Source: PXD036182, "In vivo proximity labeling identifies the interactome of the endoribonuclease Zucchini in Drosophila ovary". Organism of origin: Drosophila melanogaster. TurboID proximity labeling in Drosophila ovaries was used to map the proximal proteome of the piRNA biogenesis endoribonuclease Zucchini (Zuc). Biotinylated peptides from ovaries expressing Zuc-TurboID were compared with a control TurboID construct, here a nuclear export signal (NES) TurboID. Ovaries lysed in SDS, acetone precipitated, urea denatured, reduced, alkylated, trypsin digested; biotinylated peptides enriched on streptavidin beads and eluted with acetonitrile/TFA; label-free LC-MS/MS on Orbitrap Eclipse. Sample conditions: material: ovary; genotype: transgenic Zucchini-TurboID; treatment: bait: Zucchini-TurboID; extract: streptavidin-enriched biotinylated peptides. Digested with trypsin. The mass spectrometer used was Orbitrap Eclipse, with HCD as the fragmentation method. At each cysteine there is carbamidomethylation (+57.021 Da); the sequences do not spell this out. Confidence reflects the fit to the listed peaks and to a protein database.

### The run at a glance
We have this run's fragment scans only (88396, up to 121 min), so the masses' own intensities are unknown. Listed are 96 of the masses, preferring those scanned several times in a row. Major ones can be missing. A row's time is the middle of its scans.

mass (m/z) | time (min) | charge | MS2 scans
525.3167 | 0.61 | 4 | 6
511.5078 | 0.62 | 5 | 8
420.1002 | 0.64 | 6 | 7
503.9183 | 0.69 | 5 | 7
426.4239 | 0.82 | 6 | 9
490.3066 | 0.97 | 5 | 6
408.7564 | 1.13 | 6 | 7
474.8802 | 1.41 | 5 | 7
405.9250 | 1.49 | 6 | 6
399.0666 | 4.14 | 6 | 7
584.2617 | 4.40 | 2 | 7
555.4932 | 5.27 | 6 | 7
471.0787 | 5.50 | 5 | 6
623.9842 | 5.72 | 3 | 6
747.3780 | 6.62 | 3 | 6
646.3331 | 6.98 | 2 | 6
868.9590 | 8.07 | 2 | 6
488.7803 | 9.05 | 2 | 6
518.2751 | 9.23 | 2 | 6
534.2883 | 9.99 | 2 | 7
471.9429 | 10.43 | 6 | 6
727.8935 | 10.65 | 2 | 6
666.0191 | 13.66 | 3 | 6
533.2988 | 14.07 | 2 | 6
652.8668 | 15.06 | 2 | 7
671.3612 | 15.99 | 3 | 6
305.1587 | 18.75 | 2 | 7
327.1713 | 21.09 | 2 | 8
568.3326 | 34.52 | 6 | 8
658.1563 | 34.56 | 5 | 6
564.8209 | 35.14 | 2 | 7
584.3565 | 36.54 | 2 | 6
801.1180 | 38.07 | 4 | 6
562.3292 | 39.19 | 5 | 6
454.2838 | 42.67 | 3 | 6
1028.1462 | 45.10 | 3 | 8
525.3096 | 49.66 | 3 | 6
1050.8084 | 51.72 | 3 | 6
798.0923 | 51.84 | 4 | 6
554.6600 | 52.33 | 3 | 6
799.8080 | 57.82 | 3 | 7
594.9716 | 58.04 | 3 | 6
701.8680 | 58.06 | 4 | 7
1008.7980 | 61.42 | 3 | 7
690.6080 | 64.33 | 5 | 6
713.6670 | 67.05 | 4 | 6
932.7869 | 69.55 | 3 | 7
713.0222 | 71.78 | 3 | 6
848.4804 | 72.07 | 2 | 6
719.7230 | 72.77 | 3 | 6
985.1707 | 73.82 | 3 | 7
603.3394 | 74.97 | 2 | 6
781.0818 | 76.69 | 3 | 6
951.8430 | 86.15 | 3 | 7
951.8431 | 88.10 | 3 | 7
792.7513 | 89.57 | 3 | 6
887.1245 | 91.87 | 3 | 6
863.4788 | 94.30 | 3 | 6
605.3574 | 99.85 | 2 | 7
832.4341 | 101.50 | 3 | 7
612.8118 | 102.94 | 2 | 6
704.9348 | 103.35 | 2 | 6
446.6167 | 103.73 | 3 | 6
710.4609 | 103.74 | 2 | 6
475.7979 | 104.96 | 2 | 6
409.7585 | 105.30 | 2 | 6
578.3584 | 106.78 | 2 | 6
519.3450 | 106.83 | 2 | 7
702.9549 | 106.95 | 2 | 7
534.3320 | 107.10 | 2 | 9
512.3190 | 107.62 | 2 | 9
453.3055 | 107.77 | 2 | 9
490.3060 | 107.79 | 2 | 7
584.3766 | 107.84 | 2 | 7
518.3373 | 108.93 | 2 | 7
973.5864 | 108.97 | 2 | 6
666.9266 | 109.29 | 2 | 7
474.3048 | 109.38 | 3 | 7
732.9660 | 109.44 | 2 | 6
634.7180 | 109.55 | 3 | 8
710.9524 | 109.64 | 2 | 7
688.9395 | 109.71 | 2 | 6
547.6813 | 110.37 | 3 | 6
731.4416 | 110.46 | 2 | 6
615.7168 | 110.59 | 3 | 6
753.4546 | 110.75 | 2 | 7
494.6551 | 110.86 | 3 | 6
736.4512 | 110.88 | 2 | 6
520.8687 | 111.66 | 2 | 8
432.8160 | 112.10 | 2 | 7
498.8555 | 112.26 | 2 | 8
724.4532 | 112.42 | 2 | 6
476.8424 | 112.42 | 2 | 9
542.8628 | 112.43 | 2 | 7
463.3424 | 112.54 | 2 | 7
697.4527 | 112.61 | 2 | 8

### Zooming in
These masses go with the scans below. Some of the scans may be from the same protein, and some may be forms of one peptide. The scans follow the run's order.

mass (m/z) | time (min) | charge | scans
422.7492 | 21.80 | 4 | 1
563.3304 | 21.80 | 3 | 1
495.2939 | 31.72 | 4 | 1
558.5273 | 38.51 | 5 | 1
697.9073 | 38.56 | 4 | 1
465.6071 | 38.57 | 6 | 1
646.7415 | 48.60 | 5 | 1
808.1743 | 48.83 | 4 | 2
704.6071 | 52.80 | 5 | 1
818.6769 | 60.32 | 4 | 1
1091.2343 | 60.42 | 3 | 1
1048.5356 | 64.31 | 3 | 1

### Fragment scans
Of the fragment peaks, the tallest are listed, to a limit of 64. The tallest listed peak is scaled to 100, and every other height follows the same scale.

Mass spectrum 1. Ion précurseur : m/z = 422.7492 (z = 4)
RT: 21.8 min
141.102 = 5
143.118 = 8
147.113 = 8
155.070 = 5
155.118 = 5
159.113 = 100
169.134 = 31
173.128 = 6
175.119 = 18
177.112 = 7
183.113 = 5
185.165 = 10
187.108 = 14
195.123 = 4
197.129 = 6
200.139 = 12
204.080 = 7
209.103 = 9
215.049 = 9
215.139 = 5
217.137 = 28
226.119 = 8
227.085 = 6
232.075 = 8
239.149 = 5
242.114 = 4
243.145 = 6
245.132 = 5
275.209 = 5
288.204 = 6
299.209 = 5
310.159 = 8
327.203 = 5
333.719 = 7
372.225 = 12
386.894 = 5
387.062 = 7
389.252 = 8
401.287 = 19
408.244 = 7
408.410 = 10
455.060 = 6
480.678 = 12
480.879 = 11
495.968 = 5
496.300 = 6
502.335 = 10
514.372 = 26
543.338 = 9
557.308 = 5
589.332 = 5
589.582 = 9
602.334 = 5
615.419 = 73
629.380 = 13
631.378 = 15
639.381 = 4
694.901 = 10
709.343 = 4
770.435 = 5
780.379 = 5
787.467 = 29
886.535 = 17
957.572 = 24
Ion assignments:
y1	147.113
a2	159.113
b2	187.108
y2	275.209
internal KAV	299.209
internal AVGV	327.203
y3-NH3	372.225
y3	389.252
y4	502.335
y10++	543.338
y12++	629.380
y5	631.378
y13++	694.901
y7-NH3	770.435
y7	787.467
y8	886.535
y9	957.572
Candidate: SVIMTAKAVGVELNKK (99%)

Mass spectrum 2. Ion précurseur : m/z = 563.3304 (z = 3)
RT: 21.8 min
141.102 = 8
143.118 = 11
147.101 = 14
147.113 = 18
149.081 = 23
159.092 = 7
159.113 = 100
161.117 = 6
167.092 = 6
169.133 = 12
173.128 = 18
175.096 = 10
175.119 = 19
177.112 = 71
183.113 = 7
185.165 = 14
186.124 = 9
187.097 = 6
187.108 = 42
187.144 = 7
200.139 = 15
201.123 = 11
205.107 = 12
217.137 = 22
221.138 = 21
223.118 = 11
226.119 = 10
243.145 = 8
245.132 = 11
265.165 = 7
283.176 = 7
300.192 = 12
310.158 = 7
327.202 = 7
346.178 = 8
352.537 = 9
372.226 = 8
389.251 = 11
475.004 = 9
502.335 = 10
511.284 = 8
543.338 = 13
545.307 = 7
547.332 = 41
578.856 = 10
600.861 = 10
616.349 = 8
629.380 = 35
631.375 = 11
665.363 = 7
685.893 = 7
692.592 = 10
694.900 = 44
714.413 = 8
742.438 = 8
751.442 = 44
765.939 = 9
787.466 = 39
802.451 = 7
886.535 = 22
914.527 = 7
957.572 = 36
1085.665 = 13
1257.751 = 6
The same neutral mass as scan 1, in a different charge state and at about the same time. Shared peaks include that scan's y4, y5, y7, y8, y9, y10++, y12++ and y13++.
Ion assignments:
y1	147.113
a2	159.113
b2	187.108
internal AK	200.139
internal IM-CO	217.137
internal NK	243.145
internal IM	245.132
b3	300.192
internal AVGV	327.202
internal IMT	346.178
y3-NH3	372.226
y3	389.251
y4	502.335
y10++	543.338
y11++	578.856
y12++	629.380
y5	631.375
y13-H2O++	685.893
y13++	694.900
y14-H2O++	742.438
y14++	751.442
y7	787.466
b8	802.451
y8	886.535
y9	957.572
y10	1085.665
y12	1257.751
Candidate: SVIMTAKAVGVELNKK (99%)

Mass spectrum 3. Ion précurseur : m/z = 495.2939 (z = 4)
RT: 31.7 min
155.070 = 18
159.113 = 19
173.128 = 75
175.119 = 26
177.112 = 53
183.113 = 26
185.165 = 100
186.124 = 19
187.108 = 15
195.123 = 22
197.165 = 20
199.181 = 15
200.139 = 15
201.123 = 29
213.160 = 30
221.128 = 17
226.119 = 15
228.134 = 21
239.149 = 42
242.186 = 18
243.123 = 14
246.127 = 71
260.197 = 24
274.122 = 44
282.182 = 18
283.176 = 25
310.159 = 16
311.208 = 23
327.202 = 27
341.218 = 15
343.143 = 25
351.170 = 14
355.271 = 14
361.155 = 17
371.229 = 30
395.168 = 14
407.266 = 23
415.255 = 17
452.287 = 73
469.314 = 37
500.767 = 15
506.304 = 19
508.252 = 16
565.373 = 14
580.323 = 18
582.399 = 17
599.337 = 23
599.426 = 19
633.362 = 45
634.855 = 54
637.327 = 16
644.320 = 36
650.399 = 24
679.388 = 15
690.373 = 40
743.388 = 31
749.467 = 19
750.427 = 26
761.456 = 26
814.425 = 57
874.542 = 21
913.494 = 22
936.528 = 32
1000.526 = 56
Ion assignments:
b2	242.186
y2	260.197
internal LLN	341.218
b3	355.271
internal AGEH	395.168
y3	407.266
b4-NH3	452.287
b4	469.314
y8++	506.304
b5-NH3	565.373
b5	582.399
y10++	599.337
y5	633.362
y11++	634.855
y12-NH3++	690.373
y6	761.456
y7	874.542
Candidate: KLLNLQAGEHLKPEFLK (99%)
Probably mixed in: VLCLSVAVGHVGM(ox)K/3 at m/z 495.94, with b2 213.160, y3 351.170, y6 644.320, y7 743.388, y8 814.425, y9 913.494, y10 1000.526

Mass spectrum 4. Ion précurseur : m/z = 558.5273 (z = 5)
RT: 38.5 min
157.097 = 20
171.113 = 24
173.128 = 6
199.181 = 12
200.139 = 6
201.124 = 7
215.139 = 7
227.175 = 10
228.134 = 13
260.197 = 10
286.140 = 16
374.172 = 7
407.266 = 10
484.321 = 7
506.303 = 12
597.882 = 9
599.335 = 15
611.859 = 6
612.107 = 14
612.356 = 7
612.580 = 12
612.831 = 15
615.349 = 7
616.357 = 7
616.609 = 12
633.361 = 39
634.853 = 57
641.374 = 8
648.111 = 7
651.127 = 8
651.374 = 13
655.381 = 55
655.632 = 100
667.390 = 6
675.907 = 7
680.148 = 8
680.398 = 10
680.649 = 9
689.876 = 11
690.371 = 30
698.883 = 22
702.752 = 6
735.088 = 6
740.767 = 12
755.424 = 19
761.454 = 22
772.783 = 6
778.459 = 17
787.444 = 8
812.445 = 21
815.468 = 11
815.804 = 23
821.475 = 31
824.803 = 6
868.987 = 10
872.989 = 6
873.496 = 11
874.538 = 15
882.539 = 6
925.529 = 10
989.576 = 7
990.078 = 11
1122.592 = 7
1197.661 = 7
Compared with scan 3, the neutral mass is about 810.45 Da heavier. The peaks in common include that scan's y2, y3, y5, y6, y7, y8++, y10++ and y11++.
Ion assignments:
internal VG	157.097
b2	171.113
internal LL-CO	199.181
a3	200.139
internal LL	227.175
b3	228.134
y2	260.197
internal GVE	286.140
internal PEF	374.172
y3	407.266
internal LNKK	484.321
y8++	506.303
y10++	599.335
y5-H2O	615.349
y5	633.361
y11++	634.853
y12-H2O++	689.876
y12-NH3++	690.371
y12++	698.883
y18+++	702.752
y19+++	740.767
y13++	755.424
y6	761.454
y20+++	778.459
y14++	812.445
y21+++	821.475
y15++	868.987
y7	874.538
y16++	925.529
y17++	989.576
y17++ isotope	990.078
y10	1197.661
Candidate: AVGVELNKKLLNLQAGEHLKPEFLK (99%)

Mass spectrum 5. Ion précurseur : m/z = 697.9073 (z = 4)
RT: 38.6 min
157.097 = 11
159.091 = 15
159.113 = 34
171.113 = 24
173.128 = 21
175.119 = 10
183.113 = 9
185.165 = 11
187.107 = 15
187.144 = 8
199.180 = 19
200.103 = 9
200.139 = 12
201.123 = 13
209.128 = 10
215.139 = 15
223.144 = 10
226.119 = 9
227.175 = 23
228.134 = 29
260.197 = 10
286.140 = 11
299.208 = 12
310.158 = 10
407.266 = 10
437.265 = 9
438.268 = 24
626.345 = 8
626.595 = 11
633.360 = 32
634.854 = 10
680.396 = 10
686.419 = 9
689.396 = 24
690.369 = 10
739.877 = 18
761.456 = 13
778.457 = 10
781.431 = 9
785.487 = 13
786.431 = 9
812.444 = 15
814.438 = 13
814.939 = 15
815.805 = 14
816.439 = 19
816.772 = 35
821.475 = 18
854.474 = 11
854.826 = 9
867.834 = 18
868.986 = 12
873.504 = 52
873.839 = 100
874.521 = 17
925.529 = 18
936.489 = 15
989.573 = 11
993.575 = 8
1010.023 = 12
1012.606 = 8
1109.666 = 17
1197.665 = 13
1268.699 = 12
Same neutral mass as scan 4, at another charge and at about the same time. The peaks in common include scan 4's y10, y11++, y14++, y15++, y16++, y17++, y20+++ and y21+++.
Ion assignments:
b2	171.113
a3	200.139
b3	228.134
y2	260.197
internal GVE	286.140
y3	407.266
y11-NH3++	626.345
y5	633.360
y11++	634.854
y12-NH3++	690.369
y6	761.456
y20+++	778.457
y14++	812.444
y21+++	821.475
y15++	868.986
y23+++	873.504
y23+++ isotope	873.839
y16++	925.529
y17++	989.573
y10	1197.665
y11	1268.699
Candidate: AVGVELNKKLLNLQAGEHLKPEFLK (99%)

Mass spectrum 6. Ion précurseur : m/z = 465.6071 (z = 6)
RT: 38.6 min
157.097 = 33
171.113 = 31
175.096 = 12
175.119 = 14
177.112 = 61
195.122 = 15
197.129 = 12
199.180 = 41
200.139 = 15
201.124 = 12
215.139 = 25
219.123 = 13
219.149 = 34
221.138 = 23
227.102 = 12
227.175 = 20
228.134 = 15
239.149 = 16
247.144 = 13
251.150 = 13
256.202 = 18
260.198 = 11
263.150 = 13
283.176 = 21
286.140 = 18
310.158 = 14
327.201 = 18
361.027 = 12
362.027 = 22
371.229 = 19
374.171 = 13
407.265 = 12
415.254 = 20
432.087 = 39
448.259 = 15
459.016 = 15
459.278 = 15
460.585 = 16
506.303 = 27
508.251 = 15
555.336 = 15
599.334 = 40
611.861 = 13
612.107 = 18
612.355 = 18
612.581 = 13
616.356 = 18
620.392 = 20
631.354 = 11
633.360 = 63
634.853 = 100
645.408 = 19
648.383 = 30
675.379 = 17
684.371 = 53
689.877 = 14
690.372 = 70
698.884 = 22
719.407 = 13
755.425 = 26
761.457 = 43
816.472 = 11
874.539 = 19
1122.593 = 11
The same neutral mass as scan 5, at another charge and at about the same time. Shared peaks include scan 5's b2, b3, y2, y3, y5, y6 and y11++.
Ion assignments:
b2	171.113
a3	200.139
b3	228.134
y2	260.198
internal GVE	286.140
b4	327.201
internal PEF	374.171
y3	407.265
y8++	506.303
y10++	599.334
y5	633.360
y11++	634.853
y12-H2O++	689.877
y12-NH3++	690.372
y12++	698.884
y13++	755.425
y6	761.457
b16-NH3++	816.472
y7	874.539
Candidate: AVGVELNKKLLNLQAGEHLKPEFLK (99%)

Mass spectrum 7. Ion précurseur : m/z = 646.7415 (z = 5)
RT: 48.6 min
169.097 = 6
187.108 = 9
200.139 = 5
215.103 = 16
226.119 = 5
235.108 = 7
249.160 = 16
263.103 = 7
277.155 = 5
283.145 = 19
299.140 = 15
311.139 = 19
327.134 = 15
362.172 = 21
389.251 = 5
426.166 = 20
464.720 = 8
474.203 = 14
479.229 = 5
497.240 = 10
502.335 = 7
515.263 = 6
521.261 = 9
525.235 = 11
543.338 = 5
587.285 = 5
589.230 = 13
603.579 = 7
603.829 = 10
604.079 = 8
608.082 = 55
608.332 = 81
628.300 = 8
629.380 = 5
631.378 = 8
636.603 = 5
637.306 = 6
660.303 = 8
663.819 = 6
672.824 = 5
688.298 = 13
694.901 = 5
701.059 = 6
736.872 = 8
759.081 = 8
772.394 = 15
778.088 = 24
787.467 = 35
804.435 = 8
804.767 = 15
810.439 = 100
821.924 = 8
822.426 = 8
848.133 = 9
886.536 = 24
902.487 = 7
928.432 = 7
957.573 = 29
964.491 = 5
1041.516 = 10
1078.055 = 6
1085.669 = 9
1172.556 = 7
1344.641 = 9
Compared with scan 2, this peptide measures about 1541.70 Da heavier. Shared peaks include scan 2's y5, y7, y8, y9, y10, y10++, y12++ and y13++.
Ion assignments:
a2	187.108
internal AK	200.139
b2	215.103
internal DF-CO	235.108
internal YL-CO	249.160
internal DF	263.103
internal YL	277.155
internal FY-CO	283.145
internal YY-CO	299.140
internal FY	311.139
internal YY	327.134
b3	362.172
y3	389.251
internal DFY	426.166
internal FYY	474.203
a4	497.240
y4	502.335
b4	525.235
y10++	543.338
internal FYYL	587.285
internal DFYY	589.230
y12++	629.380
y5	631.378
a5	660.303
b5	688.298
y13++	694.901
y19+++	701.059
y21+++	759.081
y22+++	778.088
y7	787.467
y23+++	810.439
y24+++	848.133
y8	886.536
y25+++	902.487
y9	957.573
y10	1085.669
Candidate: VDFYYLPGSSPCRSVIMTAKAVGVELNKK (99%)

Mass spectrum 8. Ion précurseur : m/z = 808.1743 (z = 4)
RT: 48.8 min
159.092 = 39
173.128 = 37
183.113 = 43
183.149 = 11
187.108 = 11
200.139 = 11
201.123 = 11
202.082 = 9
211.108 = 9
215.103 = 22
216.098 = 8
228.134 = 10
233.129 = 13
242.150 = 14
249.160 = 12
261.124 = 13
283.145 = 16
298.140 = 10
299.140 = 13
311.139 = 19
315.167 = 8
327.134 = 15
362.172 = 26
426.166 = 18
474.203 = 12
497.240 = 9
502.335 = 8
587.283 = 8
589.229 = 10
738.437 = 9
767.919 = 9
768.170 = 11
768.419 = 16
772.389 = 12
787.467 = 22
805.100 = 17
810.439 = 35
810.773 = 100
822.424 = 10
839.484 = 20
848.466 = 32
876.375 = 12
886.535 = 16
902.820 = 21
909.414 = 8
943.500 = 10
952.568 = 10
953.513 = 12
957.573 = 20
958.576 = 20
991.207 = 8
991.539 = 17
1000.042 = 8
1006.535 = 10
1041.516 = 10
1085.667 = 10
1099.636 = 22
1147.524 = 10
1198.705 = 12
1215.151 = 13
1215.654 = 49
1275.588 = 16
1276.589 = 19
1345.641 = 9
Same neutral mass as scan 7, in a different charge state and at about the same time. The peaks in common include scan 7's b2, b3, y4, y7, y8, y9, y10 and y23+++.
Ion assignments:
a2	187.108
b2	215.103
b3	362.172
y4	502.335
y7	787.467
y23+++	810.439
y23+++ isotope	810.773
y8	886.535
y9	957.573
y9 isotope	958.576
y10	1085.667
y23++	1215.151
Candidate: VDFYYLPGSSPCRSVIMTAKAVGVELNKK (90%)

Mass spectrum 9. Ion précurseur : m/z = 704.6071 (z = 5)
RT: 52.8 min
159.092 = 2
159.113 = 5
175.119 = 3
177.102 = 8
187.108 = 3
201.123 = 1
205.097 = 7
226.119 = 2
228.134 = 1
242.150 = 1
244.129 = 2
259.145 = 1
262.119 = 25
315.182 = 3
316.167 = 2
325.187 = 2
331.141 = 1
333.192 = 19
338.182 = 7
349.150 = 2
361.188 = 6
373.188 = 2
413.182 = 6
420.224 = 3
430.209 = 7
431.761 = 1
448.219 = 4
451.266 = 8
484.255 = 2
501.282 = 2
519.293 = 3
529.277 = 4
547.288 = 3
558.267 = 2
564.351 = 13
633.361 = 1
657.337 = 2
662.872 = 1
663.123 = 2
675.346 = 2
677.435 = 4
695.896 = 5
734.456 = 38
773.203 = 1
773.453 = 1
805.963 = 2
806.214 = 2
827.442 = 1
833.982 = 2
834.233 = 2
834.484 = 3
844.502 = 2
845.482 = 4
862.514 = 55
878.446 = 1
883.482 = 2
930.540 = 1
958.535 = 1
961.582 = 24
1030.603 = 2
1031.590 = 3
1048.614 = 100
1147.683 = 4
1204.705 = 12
Ion assignments:
a2	159.113
b2	187.108
b9++	451.266
y5	633.361
a10	930.540
b10	958.535
Candidate: SVIMTAKAVGVELNKKLLNLQAGEHLKPEFLK (60%); none of these (40%)
Probably mixed in: GFGVSVQGIIIYR/2 at m/z 704.90, with y1 175.119, b2 205.097, b3 262.119, y2 338.182, b4 361.188, b5 448.219, b6 547.288, y4 564.351, b7 675.346, y5 677.435, y6 734.456, y7 862.514, y8 961.582, y9 1048.614, y10 1147.683, y11 1204.705

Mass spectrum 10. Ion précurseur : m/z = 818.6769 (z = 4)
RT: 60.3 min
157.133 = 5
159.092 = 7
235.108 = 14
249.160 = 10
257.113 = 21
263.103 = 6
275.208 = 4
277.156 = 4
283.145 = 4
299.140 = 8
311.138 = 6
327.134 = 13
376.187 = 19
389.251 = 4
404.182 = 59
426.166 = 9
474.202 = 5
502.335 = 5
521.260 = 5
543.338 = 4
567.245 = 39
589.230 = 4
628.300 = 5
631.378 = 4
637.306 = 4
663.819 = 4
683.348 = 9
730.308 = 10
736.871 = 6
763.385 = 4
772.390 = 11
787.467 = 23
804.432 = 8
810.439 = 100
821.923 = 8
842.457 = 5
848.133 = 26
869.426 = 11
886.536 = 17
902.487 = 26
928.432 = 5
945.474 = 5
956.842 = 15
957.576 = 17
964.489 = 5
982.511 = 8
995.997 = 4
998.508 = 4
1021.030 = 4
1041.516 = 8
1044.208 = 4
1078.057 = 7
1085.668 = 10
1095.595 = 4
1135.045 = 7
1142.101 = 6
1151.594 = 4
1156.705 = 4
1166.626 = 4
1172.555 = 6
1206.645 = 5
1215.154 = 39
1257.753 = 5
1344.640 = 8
Relative to scan 7, this peptide measures about 42.01 Da heavier. The peaks in common include scan 7's y7, y8, y9, y10, y10++, y23+++, y24+++ and y25+++. Shifted by that mass: that scan's b2 to 257.113, b3 to 404.182, b4 to 567.245, b5 to 730.308.
Ion assignments:
internal DF-CO	235.108
internal YL-CO	249.160
b2	257.113
internal DF	263.103
y2	275.208
internal YL	277.156
internal FY-CO	283.145
internal YY-CO	299.140
internal FY	311.138
internal YY	327.134
a3	376.187
y3	389.251
b3	404.182
internal DFY	426.166
internal FYY	474.202
y4	502.335
y10++	543.338
b4	567.245
internal DFYY	589.230
y5	631.378
b5	730.308
y7	787.467
y23+++	810.439
y24+++	848.133
y8	886.536
y25+++	902.487
y26+++	956.842
y9	957.576
y28+++	1044.208
y10	1085.668
y11	1156.705
y22++	1166.626
y23-NH3++	1206.645
y23++	1215.154
y12	1257.753
Candidate: (ac)-VDFYYLPGSSPCRSVIMTAKAVGVELNKK (99%)

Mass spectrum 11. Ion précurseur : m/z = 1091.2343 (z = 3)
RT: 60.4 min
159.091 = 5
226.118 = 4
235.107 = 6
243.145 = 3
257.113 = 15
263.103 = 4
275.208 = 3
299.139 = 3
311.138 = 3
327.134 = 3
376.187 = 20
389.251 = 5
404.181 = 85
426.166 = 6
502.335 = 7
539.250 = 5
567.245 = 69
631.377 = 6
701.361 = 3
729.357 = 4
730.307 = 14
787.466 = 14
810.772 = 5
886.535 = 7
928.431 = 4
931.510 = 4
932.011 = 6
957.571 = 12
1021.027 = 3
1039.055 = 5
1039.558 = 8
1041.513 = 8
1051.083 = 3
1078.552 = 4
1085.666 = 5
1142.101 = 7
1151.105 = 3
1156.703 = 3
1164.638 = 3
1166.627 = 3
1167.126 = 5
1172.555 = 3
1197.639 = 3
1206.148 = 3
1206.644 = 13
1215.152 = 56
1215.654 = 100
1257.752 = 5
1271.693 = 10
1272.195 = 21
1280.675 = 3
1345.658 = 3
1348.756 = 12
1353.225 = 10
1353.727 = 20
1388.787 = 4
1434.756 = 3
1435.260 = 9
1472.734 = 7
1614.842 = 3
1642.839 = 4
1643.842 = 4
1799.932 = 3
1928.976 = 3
Same neutral mass as scan 10, in a different charge state and at about the same time. Shared peaks include scan 10's y7, y8, y9, y10, y11, y12, y22++ and y23++.
Ion assignments:
internal DF-CO	235.107
internal NK	243.145
b2	257.113
internal DF	263.103
y2	275.208
internal YY-CO	299.139
internal FY	311.138
internal YY	327.134
a3	376.187
y3	389.251
b3	404.181
internal DFY	426.166
y4	502.335
a4	539.250
b4	567.245
y5	631.377
b5	730.307
y7	787.466
y8	886.535
y9	957.571
y19++	1051.083
y10	1085.666
y11	1156.703
y22++	1166.627
y22++ isotope	1167.126
y23-H2O++	1206.148
y23-NH3++	1206.644
y23++	1215.152
y23++ isotope	1215.654
y12	1257.752
y24++	1271.693
y24++ isotope	1272.195
y25++	1353.225
y25++ isotope	1353.727
y13	1388.787
y26++	1434.756
y26++ isotope	1435.260
Candidate: (ac)-VDFYYLPGSSPCRSVIMTAKAVGVELNKK (99%)

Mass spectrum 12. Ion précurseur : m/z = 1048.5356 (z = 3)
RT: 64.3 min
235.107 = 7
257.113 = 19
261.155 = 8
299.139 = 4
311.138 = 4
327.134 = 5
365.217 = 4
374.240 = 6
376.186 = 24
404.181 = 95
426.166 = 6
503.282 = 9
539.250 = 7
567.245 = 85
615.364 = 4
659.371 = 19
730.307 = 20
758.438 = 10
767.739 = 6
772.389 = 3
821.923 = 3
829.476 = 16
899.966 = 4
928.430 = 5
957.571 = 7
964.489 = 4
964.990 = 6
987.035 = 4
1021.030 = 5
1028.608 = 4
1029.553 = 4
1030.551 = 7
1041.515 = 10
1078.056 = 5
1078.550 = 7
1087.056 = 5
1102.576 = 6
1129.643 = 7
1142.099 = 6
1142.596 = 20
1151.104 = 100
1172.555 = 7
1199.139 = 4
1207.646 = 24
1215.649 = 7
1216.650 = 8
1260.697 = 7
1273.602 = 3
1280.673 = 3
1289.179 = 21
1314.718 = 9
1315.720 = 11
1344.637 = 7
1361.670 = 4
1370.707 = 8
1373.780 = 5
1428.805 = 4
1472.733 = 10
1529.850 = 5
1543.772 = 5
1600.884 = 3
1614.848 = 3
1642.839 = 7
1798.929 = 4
Relative to scan 10, the neutral mass is about 128.09 Da lighter. Shared peaks include that scan's b2, b3, b4 and b5. Shifted by that mass: scan 10's y3 to 261.155 (y2 here), y4 to 374.240 (y3 here), y5 to 503.282 (y4 here), y7 to 659.371 (y6 here), y8 to 758.438 (y7 here).
Ion assignments:
b2	257.113
y2	261.155
internal YY-CO	299.139
internal FY	311.138
internal YY	327.134
y3	374.240
a3	376.186
b3	404.181
internal DFY	426.166
y4	503.282
a4	539.250
b4	567.245
y6	659.371
b5	730.307
y7	758.438
y8	829.476
y9	957.571
y18++	987.035
y10	1028.608
y19++	1030.551
y21++	1102.576
y22-H2O++	1142.099
y22-NH3++	1142.596
y22++	1151.104
y23-NH3++	1199.139
y23++	1207.646
y12	1260.697
y24-NH3++	1280.673
y24++	1289.179
y25++	1370.707
y13	1373.780
Candidate: (ac)-VDFYYLPGSSPCRSVIMTAKAVGVELNK (99%)

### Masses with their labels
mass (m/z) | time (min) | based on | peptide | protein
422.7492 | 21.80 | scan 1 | SVIMTAKAVGVELNKK | GstD1
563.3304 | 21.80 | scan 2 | SVIMTAKAVGVELNKK | GstD1
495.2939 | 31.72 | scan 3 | KLLNLQAGEHLKPEFLK | GstD1
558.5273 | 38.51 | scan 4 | AVGVELNKKLLNLQAGEHLKPEFLK | GstD1
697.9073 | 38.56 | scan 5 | AVGVELNKKLLNLQAGEHLKPEFLK | GstD1
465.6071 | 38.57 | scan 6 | AVGVELNKKLLNLQAGEHLKPEFLK | GstD1
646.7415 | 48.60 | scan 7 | VDFYYLPGSSPCRSVIMTAKAVGVELNKK | GstD1
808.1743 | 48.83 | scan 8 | VDFYYLPGSSPCRSVIMTAKAVGVELNKK | GstD1
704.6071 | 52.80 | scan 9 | SVIMTAKAVGVELNKKLLNLQAGEHLKPEFLK (uncertain) | GstD1, if the peptide is right
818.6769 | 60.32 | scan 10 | (ac)-VDFYYLPGSSPCRSVIMTAKAVGVELNKK | GstD1
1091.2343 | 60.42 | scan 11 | (ac)-VDFYYLPGSSPCRSVIMTAKAVGVELNKK | GstD1
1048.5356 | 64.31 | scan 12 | (ac)-VDFYYLPGSSPCRSVIMTAKAVGVELNK | GstD1

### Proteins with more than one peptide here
- Scans 1, 2, 3, 4, 5, 6, 7, 8, 10, 11 and 12: 5 peptides of Glutathione S-transferase D1 (GstD1, P20432). These scans cover residues 2-46 of its 209 residues. Scan 9 may belong here too.